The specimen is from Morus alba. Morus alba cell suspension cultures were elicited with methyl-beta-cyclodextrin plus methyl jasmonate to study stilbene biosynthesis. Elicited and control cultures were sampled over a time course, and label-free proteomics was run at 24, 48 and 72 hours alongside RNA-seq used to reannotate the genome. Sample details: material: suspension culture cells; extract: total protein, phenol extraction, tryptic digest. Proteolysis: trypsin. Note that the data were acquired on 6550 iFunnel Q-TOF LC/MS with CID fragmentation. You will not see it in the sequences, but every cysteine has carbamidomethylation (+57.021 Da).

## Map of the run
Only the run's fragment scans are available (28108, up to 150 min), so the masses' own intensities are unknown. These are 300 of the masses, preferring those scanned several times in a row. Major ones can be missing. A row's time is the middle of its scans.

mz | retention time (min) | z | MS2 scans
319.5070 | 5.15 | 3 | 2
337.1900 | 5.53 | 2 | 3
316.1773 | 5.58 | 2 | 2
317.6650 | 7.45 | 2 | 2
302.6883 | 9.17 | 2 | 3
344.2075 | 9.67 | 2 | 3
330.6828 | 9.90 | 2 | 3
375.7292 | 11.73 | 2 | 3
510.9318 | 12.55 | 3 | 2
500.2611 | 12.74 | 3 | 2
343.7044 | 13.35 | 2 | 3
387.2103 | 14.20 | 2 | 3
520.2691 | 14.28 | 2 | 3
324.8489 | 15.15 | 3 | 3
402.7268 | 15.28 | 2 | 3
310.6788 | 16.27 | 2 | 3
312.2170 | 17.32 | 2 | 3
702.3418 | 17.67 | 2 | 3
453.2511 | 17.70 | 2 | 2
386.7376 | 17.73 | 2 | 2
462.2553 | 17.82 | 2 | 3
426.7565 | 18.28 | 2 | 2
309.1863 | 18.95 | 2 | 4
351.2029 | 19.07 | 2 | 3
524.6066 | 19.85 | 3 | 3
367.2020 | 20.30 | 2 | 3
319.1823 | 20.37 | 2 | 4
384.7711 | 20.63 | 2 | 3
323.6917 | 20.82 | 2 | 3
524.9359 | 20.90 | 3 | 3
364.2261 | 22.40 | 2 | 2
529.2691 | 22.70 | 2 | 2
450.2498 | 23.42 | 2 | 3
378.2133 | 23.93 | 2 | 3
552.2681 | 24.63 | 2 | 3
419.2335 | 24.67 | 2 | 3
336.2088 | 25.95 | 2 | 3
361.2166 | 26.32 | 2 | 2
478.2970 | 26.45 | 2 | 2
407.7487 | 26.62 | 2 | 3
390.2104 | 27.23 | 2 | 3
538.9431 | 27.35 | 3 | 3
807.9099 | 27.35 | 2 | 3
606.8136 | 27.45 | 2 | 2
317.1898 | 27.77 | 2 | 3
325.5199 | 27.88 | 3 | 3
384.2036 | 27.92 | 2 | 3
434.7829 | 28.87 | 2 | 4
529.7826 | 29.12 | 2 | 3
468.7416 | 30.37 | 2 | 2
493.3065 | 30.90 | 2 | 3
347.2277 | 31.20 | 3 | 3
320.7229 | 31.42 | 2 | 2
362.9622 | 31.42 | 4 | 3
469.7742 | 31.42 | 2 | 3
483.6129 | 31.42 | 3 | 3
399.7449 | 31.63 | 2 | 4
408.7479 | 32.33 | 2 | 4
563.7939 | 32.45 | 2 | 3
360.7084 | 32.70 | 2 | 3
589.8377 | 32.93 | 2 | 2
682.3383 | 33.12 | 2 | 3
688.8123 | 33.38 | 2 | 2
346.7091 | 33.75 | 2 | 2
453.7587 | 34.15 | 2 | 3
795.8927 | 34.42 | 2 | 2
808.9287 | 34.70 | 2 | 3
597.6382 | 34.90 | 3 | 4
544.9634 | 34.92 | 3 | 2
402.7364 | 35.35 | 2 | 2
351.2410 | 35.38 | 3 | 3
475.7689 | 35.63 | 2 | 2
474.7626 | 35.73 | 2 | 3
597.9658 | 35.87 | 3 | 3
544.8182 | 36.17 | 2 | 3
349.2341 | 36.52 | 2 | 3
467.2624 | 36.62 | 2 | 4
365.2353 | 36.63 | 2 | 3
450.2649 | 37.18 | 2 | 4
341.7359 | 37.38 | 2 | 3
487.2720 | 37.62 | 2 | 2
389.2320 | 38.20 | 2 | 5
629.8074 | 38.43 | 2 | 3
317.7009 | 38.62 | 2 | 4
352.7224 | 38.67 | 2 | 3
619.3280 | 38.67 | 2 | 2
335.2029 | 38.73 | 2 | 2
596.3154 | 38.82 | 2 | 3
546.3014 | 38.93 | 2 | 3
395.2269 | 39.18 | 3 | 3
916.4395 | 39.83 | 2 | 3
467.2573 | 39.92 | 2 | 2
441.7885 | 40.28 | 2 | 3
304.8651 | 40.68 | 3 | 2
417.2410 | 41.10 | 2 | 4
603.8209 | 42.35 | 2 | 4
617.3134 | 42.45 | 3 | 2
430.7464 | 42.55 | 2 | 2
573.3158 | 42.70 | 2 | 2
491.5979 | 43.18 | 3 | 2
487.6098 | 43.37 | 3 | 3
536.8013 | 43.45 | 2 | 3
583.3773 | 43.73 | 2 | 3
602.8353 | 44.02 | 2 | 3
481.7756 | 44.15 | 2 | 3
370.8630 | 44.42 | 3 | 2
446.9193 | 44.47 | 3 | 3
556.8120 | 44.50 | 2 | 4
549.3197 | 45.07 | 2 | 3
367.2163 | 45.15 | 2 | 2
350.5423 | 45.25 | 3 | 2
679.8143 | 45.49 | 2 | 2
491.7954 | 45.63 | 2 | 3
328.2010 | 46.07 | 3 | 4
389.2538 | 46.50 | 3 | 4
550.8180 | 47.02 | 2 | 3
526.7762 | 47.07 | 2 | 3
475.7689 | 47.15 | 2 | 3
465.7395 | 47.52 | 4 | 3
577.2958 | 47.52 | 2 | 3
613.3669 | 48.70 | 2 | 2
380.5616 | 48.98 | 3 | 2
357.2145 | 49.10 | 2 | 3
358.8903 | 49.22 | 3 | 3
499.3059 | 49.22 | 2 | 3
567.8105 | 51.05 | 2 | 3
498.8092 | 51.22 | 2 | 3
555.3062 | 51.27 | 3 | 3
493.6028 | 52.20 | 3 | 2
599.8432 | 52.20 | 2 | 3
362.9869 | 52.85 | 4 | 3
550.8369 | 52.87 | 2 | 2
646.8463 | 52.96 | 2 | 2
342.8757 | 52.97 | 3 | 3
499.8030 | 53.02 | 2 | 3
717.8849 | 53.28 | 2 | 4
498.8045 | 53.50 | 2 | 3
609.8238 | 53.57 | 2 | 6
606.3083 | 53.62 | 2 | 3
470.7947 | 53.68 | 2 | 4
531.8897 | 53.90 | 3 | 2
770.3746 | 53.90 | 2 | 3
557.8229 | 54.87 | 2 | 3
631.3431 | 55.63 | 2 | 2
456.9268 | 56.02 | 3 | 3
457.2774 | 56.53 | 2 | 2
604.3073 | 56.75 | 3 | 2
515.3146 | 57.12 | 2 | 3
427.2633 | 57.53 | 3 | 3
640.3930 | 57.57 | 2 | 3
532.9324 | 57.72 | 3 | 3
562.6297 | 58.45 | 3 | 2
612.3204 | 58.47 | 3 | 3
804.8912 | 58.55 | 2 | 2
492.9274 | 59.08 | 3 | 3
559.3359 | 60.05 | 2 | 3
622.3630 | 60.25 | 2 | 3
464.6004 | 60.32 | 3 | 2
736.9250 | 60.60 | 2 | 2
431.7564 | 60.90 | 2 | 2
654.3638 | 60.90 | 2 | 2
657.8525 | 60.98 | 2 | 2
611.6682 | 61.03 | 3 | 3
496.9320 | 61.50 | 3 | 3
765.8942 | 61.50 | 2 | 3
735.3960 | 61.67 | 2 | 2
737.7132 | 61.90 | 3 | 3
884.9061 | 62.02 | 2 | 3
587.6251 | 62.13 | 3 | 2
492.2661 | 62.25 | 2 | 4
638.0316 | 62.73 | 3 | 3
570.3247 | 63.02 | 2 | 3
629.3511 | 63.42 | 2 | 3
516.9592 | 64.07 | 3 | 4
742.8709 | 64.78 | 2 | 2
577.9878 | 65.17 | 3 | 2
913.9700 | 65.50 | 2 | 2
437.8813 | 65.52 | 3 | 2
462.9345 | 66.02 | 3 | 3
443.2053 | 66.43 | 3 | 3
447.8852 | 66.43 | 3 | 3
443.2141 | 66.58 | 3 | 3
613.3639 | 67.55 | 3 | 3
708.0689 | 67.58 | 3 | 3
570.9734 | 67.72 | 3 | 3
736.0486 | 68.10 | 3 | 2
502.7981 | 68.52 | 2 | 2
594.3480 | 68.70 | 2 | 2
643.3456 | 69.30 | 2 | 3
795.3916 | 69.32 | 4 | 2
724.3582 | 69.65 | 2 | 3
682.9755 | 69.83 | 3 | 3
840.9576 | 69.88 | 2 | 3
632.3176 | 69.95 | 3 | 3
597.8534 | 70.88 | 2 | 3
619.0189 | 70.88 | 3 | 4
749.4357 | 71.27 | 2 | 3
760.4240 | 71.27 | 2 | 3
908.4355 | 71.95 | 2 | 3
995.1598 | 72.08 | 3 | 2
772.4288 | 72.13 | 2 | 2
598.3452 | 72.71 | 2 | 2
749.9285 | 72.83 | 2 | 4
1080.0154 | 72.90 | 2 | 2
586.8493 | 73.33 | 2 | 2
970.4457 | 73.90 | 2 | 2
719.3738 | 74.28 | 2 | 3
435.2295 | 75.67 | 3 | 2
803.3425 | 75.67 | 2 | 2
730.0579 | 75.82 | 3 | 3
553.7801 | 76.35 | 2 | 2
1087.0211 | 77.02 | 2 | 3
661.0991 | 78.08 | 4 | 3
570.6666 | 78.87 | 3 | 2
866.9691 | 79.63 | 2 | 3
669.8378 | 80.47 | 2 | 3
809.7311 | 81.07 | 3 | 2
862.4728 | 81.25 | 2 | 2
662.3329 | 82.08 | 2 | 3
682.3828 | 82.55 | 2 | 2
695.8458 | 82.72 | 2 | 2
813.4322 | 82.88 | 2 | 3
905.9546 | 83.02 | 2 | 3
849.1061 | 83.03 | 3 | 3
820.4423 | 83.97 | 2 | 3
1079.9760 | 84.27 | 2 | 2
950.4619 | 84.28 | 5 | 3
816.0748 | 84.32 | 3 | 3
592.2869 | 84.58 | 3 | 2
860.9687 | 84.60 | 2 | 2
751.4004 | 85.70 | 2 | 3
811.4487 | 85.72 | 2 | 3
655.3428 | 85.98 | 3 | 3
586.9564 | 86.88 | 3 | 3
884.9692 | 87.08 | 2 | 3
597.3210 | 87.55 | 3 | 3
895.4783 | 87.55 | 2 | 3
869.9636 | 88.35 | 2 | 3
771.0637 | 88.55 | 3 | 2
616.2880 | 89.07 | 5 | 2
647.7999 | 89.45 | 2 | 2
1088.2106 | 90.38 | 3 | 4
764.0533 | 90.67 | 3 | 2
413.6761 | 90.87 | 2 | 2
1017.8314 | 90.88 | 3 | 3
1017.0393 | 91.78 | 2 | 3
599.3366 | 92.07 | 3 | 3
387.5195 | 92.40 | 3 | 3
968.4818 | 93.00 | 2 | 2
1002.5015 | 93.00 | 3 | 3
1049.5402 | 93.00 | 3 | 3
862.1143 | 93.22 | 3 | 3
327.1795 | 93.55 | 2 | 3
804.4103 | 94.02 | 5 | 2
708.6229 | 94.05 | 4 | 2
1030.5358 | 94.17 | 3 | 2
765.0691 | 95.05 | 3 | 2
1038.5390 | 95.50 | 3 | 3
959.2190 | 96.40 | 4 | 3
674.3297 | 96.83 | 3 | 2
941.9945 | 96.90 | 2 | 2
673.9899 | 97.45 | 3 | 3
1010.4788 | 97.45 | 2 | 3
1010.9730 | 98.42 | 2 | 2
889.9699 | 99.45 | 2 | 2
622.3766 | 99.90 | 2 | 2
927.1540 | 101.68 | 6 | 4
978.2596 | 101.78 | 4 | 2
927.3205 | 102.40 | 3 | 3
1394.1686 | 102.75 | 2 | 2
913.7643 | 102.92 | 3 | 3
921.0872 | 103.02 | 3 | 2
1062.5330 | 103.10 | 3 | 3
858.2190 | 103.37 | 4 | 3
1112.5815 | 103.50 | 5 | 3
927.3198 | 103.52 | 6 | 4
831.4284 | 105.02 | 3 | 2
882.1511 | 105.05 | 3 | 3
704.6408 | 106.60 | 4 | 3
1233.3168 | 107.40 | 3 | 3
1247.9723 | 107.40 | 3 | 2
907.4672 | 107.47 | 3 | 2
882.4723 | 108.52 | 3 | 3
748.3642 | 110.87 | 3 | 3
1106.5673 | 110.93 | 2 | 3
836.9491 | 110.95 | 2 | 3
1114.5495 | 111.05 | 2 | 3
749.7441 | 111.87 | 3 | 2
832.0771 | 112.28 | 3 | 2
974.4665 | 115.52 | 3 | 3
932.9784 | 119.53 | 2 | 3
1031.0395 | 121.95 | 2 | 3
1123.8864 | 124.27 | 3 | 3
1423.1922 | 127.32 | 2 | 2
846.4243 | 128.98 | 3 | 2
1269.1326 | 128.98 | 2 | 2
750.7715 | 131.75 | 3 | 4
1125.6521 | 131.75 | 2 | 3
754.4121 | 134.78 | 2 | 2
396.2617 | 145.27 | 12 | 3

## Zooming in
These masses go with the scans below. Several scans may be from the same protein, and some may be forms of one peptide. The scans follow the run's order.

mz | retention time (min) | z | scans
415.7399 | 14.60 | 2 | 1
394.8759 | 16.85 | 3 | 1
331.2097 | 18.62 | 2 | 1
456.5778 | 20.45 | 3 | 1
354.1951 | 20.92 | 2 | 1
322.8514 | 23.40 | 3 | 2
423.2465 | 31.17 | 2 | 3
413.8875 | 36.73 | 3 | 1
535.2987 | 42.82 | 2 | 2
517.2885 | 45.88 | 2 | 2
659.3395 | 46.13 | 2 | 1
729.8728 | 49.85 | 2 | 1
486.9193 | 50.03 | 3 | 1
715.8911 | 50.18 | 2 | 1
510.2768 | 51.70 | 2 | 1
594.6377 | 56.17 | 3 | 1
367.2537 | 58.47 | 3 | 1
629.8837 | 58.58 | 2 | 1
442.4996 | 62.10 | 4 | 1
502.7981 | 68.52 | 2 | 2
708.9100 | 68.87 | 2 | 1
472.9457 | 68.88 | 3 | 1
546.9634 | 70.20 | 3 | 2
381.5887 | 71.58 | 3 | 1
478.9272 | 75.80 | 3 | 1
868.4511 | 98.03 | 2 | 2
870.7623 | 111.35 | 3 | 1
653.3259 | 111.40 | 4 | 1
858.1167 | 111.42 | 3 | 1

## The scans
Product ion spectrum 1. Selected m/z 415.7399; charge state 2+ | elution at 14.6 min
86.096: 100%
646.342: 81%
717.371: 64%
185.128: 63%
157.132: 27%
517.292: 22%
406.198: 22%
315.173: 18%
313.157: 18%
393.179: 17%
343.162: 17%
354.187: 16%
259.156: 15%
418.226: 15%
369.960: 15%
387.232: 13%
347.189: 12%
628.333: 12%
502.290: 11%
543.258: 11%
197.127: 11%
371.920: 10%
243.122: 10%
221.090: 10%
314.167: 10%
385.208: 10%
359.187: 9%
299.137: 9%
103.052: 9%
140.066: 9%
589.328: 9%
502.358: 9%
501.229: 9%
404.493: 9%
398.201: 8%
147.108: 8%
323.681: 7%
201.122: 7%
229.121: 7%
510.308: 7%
Annotated peaks: 347.189 = y3, 418.226 = y4, 517.292 = y5, 259.156 = y5^2, 646.342 = y6, 717.371 = y7, 359.187 = y7^2, 185.128 = b2, 314.167 = b3, 628.333 = y6-H2O, 157.132 = a2, 86.096 = imm. L/I
Call: LAEVAAEK (about even, 45%)

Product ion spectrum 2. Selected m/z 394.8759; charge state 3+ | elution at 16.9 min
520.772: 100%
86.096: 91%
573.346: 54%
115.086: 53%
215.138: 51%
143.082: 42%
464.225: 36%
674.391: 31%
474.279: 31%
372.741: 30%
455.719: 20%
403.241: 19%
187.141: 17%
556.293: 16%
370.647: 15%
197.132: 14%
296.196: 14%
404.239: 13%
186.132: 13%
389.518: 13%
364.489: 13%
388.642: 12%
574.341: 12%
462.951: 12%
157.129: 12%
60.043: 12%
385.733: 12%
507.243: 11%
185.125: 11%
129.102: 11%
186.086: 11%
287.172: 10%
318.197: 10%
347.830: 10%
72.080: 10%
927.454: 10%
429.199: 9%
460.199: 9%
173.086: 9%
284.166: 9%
Annotated peaks: 927.454 = y8, 464.225 = y8^2, 520.772 = y9^2, 556.293 = y10^2, 143.082 = b2, 129.102 = y1-H2O, 455.719 = y8-NH3^2, 115.086 = a2, 186.086 = internal AN, 60.043 = imm. S, 86.096 = imm. L/I
Call: AALANSEIEHK (highly likely, 90%)

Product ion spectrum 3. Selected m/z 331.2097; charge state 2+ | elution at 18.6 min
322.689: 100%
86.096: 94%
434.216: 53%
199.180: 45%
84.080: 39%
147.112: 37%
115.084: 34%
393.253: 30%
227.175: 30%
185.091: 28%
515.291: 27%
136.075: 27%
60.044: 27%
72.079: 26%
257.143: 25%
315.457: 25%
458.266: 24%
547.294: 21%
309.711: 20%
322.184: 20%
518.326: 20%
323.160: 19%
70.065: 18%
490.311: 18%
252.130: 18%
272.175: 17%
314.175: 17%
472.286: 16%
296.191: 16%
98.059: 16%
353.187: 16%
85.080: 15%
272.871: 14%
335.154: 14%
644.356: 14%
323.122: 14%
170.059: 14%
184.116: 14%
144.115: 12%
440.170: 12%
Annotated peaks: no ion series assigned
Call: unidentified

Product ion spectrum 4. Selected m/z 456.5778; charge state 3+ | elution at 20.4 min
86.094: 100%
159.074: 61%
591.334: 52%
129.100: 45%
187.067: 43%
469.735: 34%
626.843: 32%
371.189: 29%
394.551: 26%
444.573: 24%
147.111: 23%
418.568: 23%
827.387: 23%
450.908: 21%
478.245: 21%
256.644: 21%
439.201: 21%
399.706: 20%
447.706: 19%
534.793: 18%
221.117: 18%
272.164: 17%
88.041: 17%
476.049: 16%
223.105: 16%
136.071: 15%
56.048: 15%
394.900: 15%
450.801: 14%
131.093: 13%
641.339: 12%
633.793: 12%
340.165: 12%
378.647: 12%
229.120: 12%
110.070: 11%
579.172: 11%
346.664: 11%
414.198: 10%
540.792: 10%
Annotated peaks: 147.111 = y1, 256.644 = y4^2, 827.387 = y7, 414.198 = y7^2, 478.245 = y8^2, 534.793 = y9^2, 591.334 = y10^2, 626.843 = y11^2, 469.735 = y8-NH3^2, 88.041 = a1, 159.074 = a2, 272.164 = a3, 450.908 = parent-NH3^3, 229.120 = internal VE, 86.094 = imm. L/I, 110.070 = imm. H
Call: DALIKGEEHVEK (almost certain, 99%)

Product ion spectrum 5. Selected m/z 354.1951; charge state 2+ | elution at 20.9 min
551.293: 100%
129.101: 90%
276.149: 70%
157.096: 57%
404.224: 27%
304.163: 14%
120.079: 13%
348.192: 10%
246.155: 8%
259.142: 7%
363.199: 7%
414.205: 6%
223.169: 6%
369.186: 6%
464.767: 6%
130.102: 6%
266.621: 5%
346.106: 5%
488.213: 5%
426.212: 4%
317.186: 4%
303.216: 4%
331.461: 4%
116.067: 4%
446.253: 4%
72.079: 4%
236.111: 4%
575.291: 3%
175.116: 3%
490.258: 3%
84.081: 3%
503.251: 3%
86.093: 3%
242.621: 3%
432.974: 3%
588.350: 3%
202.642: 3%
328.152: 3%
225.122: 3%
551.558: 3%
Annotated peaks: 175.116 = y1, 246.155 = y2, 404.224 = y4, 551.293 = y5, 276.149 = y5^2, 157.096 = b2, 304.163 = b3, 129.101 = a2, 72.079 = imm. V, 120.079 = imm. F, 130.102 = a2+i
Call: GVFSAAR (more likely than not, 75%)

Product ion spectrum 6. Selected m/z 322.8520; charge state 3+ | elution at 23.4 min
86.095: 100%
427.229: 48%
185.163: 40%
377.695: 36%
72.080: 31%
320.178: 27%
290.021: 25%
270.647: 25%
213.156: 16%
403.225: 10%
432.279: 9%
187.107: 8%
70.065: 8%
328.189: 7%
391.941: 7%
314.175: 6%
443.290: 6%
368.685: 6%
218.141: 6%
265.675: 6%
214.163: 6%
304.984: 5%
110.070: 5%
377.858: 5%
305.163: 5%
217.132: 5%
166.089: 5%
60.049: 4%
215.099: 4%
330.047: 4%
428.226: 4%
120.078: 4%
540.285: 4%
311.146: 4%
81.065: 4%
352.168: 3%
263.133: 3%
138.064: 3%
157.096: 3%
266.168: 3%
Annotated peaks: 403.225 = y3, 540.285 = y4, 270.647 = y4^2, 320.178 = y5^2, 377.695 = y6^2, 427.229 = y7^2, 213.156 = b2, 328.189 = b3, 368.685 = y6-H2O^2, 185.163 = a2, 72.080 = imm. V, 86.095 = imm. L/I, 110.070 = imm. H
Call: LVDVHEVR (almost certain, 98%)

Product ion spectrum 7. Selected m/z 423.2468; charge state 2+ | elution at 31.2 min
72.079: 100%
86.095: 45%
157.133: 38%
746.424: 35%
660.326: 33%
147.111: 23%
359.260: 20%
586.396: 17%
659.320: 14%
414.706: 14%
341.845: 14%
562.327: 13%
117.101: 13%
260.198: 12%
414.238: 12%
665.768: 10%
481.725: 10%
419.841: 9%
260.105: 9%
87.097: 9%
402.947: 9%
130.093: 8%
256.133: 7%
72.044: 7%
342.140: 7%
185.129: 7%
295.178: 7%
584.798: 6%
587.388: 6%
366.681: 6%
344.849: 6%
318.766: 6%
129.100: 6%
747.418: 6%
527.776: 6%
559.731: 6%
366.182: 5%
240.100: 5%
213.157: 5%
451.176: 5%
Annotated peaks: 147.111 = y1, 260.198 = y2, 359.260 = y3, 586.396 = y5, 746.424 = y6, 260.105 = b2, 414.238 = parent-H2O^2, 213.157 = internal IV, 72.079 = imm. V, 86.095 = imm. L/I
Call: VCNIVLK (highly likely, 90%)

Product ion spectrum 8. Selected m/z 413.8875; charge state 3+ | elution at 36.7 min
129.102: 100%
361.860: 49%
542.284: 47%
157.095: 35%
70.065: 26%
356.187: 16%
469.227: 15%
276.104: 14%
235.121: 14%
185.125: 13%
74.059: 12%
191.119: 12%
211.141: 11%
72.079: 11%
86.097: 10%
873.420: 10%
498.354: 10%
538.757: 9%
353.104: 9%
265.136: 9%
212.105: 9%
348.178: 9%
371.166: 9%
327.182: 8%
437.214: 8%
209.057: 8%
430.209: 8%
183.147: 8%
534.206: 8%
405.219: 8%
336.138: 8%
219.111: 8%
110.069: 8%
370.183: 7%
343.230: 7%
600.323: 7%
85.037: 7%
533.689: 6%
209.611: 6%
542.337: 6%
Annotated peaks: 74.059 = y1^2, 265.136 = y5^2, 873.420 = y8, 437.214 = y8^2, 542.284 = y10^2, 157.095 = b2, 129.102 = a2, 183.147 = internal PI-CO, 185.125 = internal LA, 211.141 = internal PI, 70.065 = imm. P, 72.079 = imm. V, 86.097 = imm. L/I, 110.069 = imm. H
Call: GVPICLATGSHK (more likely than not, 70%)

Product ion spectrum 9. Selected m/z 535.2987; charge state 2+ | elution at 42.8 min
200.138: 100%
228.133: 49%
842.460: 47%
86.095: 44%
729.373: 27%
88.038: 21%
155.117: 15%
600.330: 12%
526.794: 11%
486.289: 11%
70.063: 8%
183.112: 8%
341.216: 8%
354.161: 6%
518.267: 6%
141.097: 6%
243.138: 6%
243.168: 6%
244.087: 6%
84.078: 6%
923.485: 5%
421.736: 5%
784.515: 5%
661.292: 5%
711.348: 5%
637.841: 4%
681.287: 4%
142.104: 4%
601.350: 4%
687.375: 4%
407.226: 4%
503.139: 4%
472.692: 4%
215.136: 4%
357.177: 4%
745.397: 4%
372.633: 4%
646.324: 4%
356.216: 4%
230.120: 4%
Annotated peaks: 486.289 = y4, 600.330 = y5, 729.373 = y6, 842.460 = y7, 421.736 = y7^2, 228.133 = b2, 341.216 = b3, 923.485 = b8, 243.168 = y2-NH3, 200.138 = a2, 356.216 = internal ILE, 357.177 = internal LEN, 70.063 = imm. P, 86.095 = imm. L/I
Call: NILENPELK (almost certain, 98%)

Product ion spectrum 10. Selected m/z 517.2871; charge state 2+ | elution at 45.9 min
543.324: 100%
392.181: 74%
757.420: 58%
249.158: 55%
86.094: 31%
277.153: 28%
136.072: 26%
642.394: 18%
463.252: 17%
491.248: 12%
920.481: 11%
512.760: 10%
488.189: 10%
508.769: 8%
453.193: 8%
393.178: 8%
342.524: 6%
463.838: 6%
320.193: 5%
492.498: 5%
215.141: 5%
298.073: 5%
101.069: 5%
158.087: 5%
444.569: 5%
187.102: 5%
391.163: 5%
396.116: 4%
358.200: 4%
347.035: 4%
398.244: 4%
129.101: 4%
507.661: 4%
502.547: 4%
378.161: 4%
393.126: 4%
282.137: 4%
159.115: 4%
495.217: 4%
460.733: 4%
Annotated peaks: 543.324 = y5, 642.394 = y6, 757.420 = y7, 920.481 = y8, 277.153 = b2, 392.181 = b3, 491.248 = b4, 249.158 = a2, 463.252 = a4, 508.769 = parent-NH3^2, 86.094 = imm. L/I
Call: LYDVPLSAR (almost certain, 99%)

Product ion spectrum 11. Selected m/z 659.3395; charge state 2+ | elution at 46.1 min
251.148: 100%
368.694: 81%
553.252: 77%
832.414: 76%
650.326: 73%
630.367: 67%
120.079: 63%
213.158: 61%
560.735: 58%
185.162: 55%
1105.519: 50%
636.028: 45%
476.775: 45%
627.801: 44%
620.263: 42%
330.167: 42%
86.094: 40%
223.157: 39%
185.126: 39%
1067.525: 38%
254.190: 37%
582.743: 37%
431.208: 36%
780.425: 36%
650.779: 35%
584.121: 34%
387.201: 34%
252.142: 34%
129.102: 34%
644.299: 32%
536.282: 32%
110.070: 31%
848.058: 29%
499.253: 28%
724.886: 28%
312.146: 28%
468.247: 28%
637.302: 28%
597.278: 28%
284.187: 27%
Annotated peaks: 1067.525 = y9, 251.148 = b2, 780.425 = b7, 129.102 = y1-H2O, 223.157 = a2, 650.326 = parent-H2O^2, 330.167 = internal SLE, 86.094 = imm. L/I, 110.070 = imm. H, 120.079 = imm. F
Call: HLTSLEVEDFK (about even, 60%)

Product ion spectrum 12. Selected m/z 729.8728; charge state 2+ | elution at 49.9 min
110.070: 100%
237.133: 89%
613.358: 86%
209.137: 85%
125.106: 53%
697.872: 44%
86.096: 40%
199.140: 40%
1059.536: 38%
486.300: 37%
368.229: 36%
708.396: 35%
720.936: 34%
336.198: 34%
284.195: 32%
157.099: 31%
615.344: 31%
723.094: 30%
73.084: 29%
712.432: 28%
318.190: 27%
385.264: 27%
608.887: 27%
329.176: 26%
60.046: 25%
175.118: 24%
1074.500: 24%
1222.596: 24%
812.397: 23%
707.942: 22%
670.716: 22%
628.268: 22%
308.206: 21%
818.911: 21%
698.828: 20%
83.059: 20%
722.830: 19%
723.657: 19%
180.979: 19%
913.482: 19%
Annotated peaks: 175.118 = y1, 486.300 = y4, 615.344 = y5, 1222.596 = y10, 237.133 = b2, 336.198 = b3, 1074.500 = b9, 368.229 = y3-NH3, 812.397 = y7-NH3, 1059.536 = y9-CH4SO, 318.190 = b3-H2O, 209.137 = a2, 308.206 = a3, 697.872 = parent-CH4SO^2, 86.096 = imm. L/I, 110.070 = imm. H
Call: HVVFM(ox)VDETPIR (almost certain, 99%)

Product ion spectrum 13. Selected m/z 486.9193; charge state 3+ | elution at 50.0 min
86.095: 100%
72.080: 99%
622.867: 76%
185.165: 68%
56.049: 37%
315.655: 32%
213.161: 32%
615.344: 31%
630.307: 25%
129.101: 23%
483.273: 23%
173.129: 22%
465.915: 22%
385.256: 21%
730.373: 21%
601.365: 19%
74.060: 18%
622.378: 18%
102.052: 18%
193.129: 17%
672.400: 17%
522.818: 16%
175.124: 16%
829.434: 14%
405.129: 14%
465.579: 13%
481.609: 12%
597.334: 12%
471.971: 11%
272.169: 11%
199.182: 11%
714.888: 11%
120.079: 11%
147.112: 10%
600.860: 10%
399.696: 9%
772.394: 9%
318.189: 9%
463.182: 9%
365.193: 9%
Annotated peaks: 385.256 = y3, 193.129 = y3^2, 615.344 = y5, 730.373 = y6, 829.434 = y7, 483.273 = b4, 630.307 = b5, 315.655 = b5^2, 365.193 = b6^2, 597.334 = y5-H2O, 318.189 = b3-H2O, 72.080 = imm. V, 74.060 = imm. T, 86.095 = imm. L/I, 120.079 = imm. F
Call: HVVFM(ox)VDETPIR (highly likely, 90%)

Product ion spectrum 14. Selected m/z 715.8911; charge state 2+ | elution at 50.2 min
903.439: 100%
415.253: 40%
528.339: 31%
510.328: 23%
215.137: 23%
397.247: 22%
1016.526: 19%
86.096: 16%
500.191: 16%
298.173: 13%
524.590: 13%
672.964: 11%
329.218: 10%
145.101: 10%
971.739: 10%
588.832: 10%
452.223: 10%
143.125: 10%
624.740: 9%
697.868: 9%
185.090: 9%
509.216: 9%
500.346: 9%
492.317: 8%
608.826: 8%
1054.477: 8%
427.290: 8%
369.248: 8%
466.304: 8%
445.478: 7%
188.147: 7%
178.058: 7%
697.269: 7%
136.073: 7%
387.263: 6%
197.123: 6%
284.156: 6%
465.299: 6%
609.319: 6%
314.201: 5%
Annotated peaks: 903.439 = y9, 452.223 = y9^2, 1016.526 = y10, 608.826 = y12^2, 215.137 = b2, 415.253 = b4, 528.339 = b5, 298.173 = b3-H2O, 397.247 = b4-H2O, 510.328 = b5-H2O, 500.346 = a5, 86.096 = imm. L/I
Call: ITTVIPGTDESIGK (about even, 60%)

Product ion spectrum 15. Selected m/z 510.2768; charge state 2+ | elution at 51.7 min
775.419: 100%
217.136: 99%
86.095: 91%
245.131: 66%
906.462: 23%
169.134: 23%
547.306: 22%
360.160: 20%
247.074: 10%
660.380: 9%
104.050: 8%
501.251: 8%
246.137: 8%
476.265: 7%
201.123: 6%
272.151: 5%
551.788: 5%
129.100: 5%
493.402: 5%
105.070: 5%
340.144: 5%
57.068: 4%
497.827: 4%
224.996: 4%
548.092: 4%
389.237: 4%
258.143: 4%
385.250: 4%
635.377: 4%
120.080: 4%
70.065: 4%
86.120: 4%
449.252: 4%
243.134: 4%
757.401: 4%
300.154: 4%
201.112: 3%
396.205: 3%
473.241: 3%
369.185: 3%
Annotated peaks: 389.237 = y3, 476.265 = y4, 547.306 = y5, 660.380 = y6, 775.419 = y7, 906.462 = y8, 245.131 = b2, 360.160 = b3, 473.241 = b4, 258.143 = y2-H2O, 757.401 = y7-H2O, 217.136 = a2, 201.123 = internal SL, 243.134 = internal LE, 247.074 = internal MD, 300.154 = internal DIA, 86.095 = imm. L/I, 104.050 = imm. M
Call: IMDIASLEK (almost certain, 99%)

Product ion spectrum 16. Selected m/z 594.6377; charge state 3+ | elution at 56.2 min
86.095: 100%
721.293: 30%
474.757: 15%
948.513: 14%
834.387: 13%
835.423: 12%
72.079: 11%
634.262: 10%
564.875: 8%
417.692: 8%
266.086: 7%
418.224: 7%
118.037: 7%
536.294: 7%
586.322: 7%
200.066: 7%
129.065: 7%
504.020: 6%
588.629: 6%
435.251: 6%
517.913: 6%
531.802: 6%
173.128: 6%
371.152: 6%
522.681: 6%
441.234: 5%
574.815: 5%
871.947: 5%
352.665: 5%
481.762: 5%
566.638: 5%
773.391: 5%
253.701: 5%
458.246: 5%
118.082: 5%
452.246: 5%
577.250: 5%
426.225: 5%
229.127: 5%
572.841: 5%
Annotated peaks: 634.262 = y5, 721.293 = y6, 417.692 = y7^2, 835.423 = b8, 948.513 = b9, 474.757 = b9^2, 574.815 = b11^2, 173.128 = a2, 588.629 = parent-H2O^3, 86.095 = imm. L/I
Call: LSHPALSELLSDEDQK (more likely than not, 75%)

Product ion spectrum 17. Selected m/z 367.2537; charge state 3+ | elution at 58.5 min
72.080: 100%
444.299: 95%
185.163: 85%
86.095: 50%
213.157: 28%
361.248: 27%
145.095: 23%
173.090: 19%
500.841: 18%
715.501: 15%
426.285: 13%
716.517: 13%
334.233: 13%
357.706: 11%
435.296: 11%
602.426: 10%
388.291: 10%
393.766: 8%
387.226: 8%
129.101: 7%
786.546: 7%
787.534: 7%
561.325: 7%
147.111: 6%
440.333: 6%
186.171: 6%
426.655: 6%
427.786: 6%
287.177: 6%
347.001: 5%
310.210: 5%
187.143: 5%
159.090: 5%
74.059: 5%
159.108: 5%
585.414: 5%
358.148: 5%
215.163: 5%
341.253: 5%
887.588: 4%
Annotated peaks: 147.111 = y1, 74.059 = y1^2, 388.291 = y3, 602.426 = y5, 715.501 = y6, 786.546 = y7, 887.588 = y8, 444.299 = y8^2, 500.841 = y9^2, 213.157 = b2, 129.101 = y1-H2O, 435.296 = y8-H2O^2, 185.163 = a2, 361.248 = parent-H2O^3, 173.090 = internal TA, 72.080 = imm. V, 86.095 = imm. L/I
Call: VITALTLLKK (almost certain, 99%)

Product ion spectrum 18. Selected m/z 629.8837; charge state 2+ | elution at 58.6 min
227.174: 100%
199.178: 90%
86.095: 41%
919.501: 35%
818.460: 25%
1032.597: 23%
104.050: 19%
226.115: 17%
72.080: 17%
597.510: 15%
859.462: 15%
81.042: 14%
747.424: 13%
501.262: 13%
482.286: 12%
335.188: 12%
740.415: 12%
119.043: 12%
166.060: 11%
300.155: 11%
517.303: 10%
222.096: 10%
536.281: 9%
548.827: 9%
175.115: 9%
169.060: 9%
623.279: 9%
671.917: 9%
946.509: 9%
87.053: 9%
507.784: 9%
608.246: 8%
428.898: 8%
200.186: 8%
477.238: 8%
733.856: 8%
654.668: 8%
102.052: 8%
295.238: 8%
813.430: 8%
Annotated peaks: 747.424 = y7, 818.460 = y8, 919.501 = y9, 1032.597 = y10, 227.174 = b2, 199.178 = a2, 72.080 = imm. V, 86.095 = imm. L/I
Call: LLITADTVVVSK (highly likely, 90%)

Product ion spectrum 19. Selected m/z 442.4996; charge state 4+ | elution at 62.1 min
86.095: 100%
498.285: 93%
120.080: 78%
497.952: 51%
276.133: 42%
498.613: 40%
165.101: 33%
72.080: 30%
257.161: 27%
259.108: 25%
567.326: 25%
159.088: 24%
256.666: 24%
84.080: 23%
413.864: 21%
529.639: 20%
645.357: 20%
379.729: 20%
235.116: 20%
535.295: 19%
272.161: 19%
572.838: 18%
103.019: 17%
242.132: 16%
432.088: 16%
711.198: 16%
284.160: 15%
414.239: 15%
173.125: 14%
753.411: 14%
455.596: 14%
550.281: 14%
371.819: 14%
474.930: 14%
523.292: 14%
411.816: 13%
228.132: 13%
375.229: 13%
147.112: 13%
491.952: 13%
Annotated peaks: 147.112 = y1, 645.357 = y5, 379.729 = y6^2, 523.292 = y8^2, 497.952 = y12^3, 276.133 = b2, 257.161 = y4-NH3^2, 259.108 = b2-NH3, 228.132 = internal QV, 235.116 = internal PH, 72.080 = imm. V, 84.080 = imm. K-NH3, 86.095 = imm. L/I, 120.080 = imm. F
Call: FQPHIVWTLDQVRK (highly likely, 90%)

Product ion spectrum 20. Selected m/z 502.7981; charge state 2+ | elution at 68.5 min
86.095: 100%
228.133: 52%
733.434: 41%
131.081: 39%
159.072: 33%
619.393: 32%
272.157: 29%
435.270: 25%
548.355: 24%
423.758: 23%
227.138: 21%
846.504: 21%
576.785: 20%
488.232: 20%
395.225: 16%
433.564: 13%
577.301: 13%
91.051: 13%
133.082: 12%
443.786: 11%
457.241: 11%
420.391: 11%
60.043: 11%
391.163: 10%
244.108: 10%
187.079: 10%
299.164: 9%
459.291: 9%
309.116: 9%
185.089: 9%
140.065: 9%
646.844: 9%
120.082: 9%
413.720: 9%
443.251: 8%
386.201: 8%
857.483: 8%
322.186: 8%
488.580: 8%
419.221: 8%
Annotated peaks: 322.186 = y2, 435.270 = y3, 548.355 = y4, 619.393 = y5, 733.434 = y6, 846.504 = y7, 423.758 = y7^2, 459.291 = y8^2, 272.157 = b3, 386.201 = b4, 457.241 = b5, 131.081 = a2, 228.133 = internal LN, 60.043 = imm. S, 86.095 = imm. L/I, 120.082 = imm. F
Call: SALNALLFR (almost certain, 99%)

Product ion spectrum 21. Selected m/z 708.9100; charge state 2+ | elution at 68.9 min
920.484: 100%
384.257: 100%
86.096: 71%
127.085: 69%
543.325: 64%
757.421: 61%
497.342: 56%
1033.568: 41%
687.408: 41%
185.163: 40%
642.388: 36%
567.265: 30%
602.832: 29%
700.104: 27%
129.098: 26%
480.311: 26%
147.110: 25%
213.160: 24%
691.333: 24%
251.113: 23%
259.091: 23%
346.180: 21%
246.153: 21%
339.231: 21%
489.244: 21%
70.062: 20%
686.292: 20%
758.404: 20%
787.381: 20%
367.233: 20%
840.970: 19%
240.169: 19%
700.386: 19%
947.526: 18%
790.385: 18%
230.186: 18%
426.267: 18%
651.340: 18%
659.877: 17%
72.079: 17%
Compared with scan 10, the neutral mass is about 383.25 Da heavier. The peaks in common include scan 10's y5, y6, y7 and y8.
Annotated peaks: 246.153 = y2, 543.325 = y5, 642.388 = y6, 757.421 = y7, 920.484 = y8, 1033.568 = y9, 602.832 = y10^2, 213.160 = b2, 384.257 = b3, 497.342 = b4, 367.233 = b3-NH3, 480.311 = b4-NH3, 758.404 = b6-NH3, 185.163 = a2, 72.079 = imm. V, 86.096 = imm. L/I
Call: VLK(carb)LYDVPLSAR (highly likely, 90%)

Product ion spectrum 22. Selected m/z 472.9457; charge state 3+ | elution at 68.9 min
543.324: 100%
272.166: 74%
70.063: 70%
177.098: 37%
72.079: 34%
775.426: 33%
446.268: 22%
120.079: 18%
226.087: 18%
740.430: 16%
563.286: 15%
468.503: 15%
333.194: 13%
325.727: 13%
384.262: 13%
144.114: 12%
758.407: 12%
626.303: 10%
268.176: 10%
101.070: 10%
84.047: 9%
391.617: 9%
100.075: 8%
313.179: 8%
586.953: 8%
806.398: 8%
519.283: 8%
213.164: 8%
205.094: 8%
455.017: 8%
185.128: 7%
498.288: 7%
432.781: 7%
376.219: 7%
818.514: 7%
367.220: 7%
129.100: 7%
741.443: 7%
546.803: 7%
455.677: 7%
Annotated peaks: 333.194 = y3, 446.268 = y4, 543.324 = y5, 272.166 = y5^2, 384.262 = b3, 775.426 = b6, 758.407 = b6-NH3, 70.063 = imm. P, 72.079 = imm. V
Call: VLK(carb)LYDVPLSAR (less likely, 35%)

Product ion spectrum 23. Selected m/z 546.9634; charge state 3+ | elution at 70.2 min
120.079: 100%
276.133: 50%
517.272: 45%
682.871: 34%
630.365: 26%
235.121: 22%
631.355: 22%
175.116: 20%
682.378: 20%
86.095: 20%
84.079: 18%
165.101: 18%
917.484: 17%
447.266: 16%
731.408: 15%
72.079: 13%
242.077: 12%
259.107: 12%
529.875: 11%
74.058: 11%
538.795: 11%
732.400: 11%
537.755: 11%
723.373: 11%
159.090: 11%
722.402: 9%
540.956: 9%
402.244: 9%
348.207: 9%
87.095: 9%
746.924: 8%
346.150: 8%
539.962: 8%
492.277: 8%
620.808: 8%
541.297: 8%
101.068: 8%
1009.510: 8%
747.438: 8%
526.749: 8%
Annotated peaks: 175.116 = y1, 402.244 = y3, 517.272 = y4, 630.365 = y5, 731.408 = y6, 917.484 = y7, 682.378 = y11^2, 276.133 = b2, 722.402 = b6, 1009.510 = b8, 259.107 = b2-NH3, 540.956 = parent-H2O^3, 541.297 = parent-NH3^3, 235.121 = internal PH, 72.079 = imm. V, 86.095 = imm. L/I, 120.079 = imm. F, 159.090 = imm. W
Call: FQPHIVWTLDQVR (almost certain, 99%)

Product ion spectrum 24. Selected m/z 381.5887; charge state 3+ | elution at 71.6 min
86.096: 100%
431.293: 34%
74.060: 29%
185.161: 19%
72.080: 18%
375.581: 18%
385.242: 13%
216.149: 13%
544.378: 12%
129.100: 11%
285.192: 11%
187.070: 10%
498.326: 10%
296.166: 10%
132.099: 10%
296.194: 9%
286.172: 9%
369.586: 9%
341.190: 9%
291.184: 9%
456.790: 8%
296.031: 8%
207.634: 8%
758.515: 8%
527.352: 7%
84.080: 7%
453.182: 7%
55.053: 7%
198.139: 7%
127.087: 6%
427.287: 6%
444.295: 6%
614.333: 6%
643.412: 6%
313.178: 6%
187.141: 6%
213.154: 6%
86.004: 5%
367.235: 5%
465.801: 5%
Compared with scan 17, the neutral mass is about 43.01 Da heavier. Recurring here: that scan's y1^2. Moved by the same mass, divided by the ion's charge: scan 17's y3 to 431.293, y6 to 758.515, y8^2 to 465.801.
Annotated peaks: 74.060 = y1^2, 431.293 = y3, 216.149 = y3^2, 544.378 = y4, 758.515 = y6, 465.801 = y8^2, 385.242 = b4, 498.326 = b5, 129.100 = y1-H2O, 527.352 = y4-NH3, 456.790 = y8-H2O^2, 296.194 = b3-H2O, 367.235 = b4-H2O, 185.161 = a2, 375.581 = parent-H2O^3, 285.192 = internal LK(carb), 286.172 = internal ITA, 72.080 = imm. V, 84.080 = imm. K-NH3, 86.096 = imm. L/I
Call: VITALTLLK(carb)K (more likely than not, 70%); or VITALTLLKK(carb) (less likely, 20%)
The peaks do not settle the modification site.

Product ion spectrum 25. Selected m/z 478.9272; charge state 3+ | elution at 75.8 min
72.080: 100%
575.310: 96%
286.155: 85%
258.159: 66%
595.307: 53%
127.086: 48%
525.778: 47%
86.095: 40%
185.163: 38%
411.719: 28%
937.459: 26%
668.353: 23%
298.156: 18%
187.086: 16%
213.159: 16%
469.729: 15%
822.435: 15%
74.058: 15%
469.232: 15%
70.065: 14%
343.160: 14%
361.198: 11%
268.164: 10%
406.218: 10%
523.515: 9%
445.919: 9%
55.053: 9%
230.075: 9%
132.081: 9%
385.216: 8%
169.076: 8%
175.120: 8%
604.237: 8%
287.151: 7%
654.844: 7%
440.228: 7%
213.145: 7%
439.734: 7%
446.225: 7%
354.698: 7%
Annotated peaks: 175.120 = y1, 361.198 = y2, 595.307 = y4, 298.156 = y4^2, 354.698 = y5^2, 822.435 = y7, 411.719 = y7^2, 937.459 = y8, 469.232 = y8^2, 525.778 = y9^2, 575.310 = y10^2, 668.353 = y11^2, 286.155 = b2, 258.159 = a2, 185.163 = internal VL-CO, 213.159 = internal VL, 230.075 = internal DGG, 268.164 = internal GLP, 343.160 = internal LDGG, 70.065 = imm. P, 72.080 = imm. V, 86.095 = imm. L/I, 469.729 = y8^2+i
Call: VWVLDGGLPHWR (almost certain, 99%)

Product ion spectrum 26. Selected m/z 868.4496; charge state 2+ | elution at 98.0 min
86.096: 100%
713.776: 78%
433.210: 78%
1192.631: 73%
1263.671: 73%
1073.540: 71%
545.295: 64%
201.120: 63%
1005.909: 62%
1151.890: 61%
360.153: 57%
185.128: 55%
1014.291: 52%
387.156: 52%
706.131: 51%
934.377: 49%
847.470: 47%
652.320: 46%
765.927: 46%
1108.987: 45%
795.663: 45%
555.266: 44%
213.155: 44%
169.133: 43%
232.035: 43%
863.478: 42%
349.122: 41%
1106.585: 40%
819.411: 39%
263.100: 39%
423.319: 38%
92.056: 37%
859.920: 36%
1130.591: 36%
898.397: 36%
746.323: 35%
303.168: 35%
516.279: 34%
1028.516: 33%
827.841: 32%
Annotated peaks: 545.295 = y4, 863.478 = y6, 1192.631 = y9, 1263.671 = y10, 360.153 = b3, 86.096 = imm. L/I
Call: IMDIASLEK(carb)FLQER (about even, 40%)

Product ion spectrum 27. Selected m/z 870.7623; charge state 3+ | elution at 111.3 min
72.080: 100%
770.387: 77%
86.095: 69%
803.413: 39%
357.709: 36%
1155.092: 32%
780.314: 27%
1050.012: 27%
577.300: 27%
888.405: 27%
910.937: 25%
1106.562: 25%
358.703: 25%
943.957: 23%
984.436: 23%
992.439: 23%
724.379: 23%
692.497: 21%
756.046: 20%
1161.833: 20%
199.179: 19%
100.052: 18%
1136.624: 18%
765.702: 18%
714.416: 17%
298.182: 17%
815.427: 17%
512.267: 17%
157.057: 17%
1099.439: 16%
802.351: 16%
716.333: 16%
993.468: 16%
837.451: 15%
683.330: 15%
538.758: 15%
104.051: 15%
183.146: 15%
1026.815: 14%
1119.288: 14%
Annotated peaks: 577.300 = y5, 724.379 = y6, 837.451 = y7, 716.333 = y13^2, 993.468 = y18^2, 1050.012 = y19^2, 1106.562 = y20^2, 1155.092 = y21^2, 770.387 = y21^3, 803.413 = y22^3, 512.267 = b5, 72.080 = imm. V, 86.095 = imm. L/I
Call: SDVPIITPNELAEADGLLFGFPTR plus a calcium ion in place of two protons (+37.947 Da), site not determined (about even, 40%)

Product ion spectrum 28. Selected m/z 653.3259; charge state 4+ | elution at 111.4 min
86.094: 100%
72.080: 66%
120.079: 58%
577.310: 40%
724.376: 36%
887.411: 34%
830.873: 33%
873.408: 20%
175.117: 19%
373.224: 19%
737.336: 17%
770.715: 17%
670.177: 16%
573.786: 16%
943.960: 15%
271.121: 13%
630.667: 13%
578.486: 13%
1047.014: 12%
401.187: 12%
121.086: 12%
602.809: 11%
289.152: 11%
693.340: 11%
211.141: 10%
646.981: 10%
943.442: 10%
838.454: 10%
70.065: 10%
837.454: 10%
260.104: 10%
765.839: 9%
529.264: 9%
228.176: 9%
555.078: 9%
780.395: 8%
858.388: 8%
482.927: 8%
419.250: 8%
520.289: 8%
Annotated peaks: 175.117 = y1, 373.224 = y3, 520.289 = y4, 577.310 = y5, 724.376 = y6, 837.454 = y7, 602.809 = y22^4, 70.065 = imm. P, 72.080 = imm. V, 86.094 = imm. L/I, 120.079 = imm. F, 838.454 = y7+i
Call: SDVPIITPNELAEADGLLFGFPTR, carrying a calcium ion in place of two protons (+37.947 Da) at an undetermined site (about even, 40%)

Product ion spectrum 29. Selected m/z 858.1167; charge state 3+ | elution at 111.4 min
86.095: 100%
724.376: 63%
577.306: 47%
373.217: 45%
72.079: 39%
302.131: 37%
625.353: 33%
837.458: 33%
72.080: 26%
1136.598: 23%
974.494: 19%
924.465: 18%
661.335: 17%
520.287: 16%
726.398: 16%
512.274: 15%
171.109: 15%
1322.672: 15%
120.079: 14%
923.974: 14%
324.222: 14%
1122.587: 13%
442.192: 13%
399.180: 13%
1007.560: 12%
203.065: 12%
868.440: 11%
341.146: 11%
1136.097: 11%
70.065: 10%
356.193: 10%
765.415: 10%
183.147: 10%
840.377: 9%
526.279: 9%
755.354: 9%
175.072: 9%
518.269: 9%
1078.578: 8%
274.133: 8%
Annotated peaks: 373.217 = y3, 520.287 = y4, 577.306 = y5, 724.376 = y6, 837.458 = y7, 1007.560 = y9, 1122.587 = y10, 1322.672 = y12, 923.974 = y17^2, 974.494 = y18^2, 1136.097 = y21^2, 203.065 = b2, 302.131 = b3, 399.180 = b4, 512.274 = b5, 625.353 = b6, 726.398 = b7, 356.193 = y3-NH3, 1078.578 = y20-H2O^2, 175.072 = a2, 341.146 = internal PNE, 442.192 = internal TPNE, 70.065 = imm. P, 72.080 = imm. V, 86.095 = imm. L/I, 120.079 = imm. F, 1136.598 = y21^2+i
Call: SDVPIITPNELAEADGLLFGFPTR (almost certain, 99%)

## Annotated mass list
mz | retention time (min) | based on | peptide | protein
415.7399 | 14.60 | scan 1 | LAEVAAEK (only a guess) | ATPase family AAA domain-containing protein 3 (W9RLP8), if the peptide is right
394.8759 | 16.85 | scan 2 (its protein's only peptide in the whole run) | AALANSEIEHK | RNA-binding protein 42 (W9S6R1) (rests on one peptide)
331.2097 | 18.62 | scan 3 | no label | -
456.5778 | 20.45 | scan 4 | DALIKGEEHVEK | Pectinesterase (W9R269)
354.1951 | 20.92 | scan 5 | GVFSAAR (uncertain) | Sulfurtransferase (W9R534), if the peptide is right
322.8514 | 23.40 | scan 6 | LVDVHEVR | a variant or close relative of ACT domain-containing protein (W9S3U2)
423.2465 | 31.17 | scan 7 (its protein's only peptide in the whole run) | VCNIVLK | C2H2-type domain-containing protein (W9R6I8) (rests on one peptide)
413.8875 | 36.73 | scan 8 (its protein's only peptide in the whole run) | GVPICLATGSHK (uncertain) | (DL)-glycerol-3-phosphatase 2 (W9R5B0), if the peptide is right (rests on one peptide)
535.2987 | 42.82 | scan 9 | NILENPELK | Monothiol glutaredoxin-S15 (W9QF66)
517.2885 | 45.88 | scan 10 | LYDVPLSAR | Monothiol glutaredoxin-S15 (W9QF66)
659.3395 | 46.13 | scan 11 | HLTSLEVEDFK (uncertain) | Protein SET (W9RA90), if the peptide is right
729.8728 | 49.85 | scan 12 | HVVFM(ox)VDETPIR | Xyloglucan endotransglucosylase/hydrolase (W9S2U9)
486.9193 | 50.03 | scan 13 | HVVFM(ox)VDETPIR | Xyloglucan endotransglucosylase/hydrolase (W9S2U9)
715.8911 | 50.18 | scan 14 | ITTVIPGTDESIGK (uncertain) | ACT domain-containing protein (W9S3U2), if the peptide is right
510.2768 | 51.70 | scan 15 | IMDIASLEK | Large ribosomal subunit protein eL22 (W9QTY3)
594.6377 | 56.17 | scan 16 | LSHPALSELLSDEDQK (uncertain) | Protein SET (W9RA90), if the peptide is right
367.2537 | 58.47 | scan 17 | VITALTLLKK | Proteasome subunit beta (W9SWZ3)
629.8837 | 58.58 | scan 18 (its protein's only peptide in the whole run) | LLITADTVVVSK | Maf-like protein (W9QH80) (rests on one peptide)
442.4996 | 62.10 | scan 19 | FQPHIVWTLDQVRK | Sulfurtransferase (W9R534)
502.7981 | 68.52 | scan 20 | SALNALLFR | ATPase family AAA domain-containing protein 3 (W9RLP8)
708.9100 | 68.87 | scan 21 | VLK(carb)LYDVPLSAR | Monothiol glutaredoxin-S15 (W9QF66)
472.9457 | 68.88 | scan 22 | VLK(carb)LYDVPLSAR (only a guess) | Monothiol glutaredoxin-S15 (W9QF66), if the peptide is right
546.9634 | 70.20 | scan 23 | FQPHIVWTLDQVR | Sulfurtransferase (W9R534)
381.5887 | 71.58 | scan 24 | VITALTLLK(carb)K (site uncertain) | Proteasome subunit beta (W9SWZ3)
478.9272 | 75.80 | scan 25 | VWVLDGGLPHWR | Sulfurtransferase (W9R534)
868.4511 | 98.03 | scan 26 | IMDIASLEK(carb)FLQER (only a guess) | Large ribosomal subunit protein eL22 (W9QTY3), if the peptide is right
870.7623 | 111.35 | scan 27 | SDVPIITPNELAEADGLLFGFPTR and a calcium ion in place of two protons (+37.947 Da), position not fixed by the fragments (only a guess) | NAD(P)H dehydrogenase (quinone) (W9S6S3), if the peptide is right
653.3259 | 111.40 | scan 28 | SDVPIITPNELAEADGLLFGFPTR, carrying a calcium ion in place of two protons (+37.947 Da) at an undetermined site (only a guess) | NAD(P)H dehydrogenase (quinone) (W9S6S3), if the peptide is right
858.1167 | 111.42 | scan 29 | SDVPIITPNELAEADGLLFGFPTR | NAD(P)H dehydrogenase (quinone) (W9S6S3)

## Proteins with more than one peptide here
- Scans 9, 10 and 21: 3 peptides of Monothiol glutaredoxin-S15 (L484_005131, W9QF66, Morus notabilis). These scans cover residues 97-117 of its 201 residues. Scan 22 may belong here too.
- Scans 19, 23 and 25: 3 peptides of Sulfurtransferase (L484_003021, W9R534, Morus notabilis). These scans cover residues 191-202 and 245-258 of its 378 residues. Scan 5 may belong here too.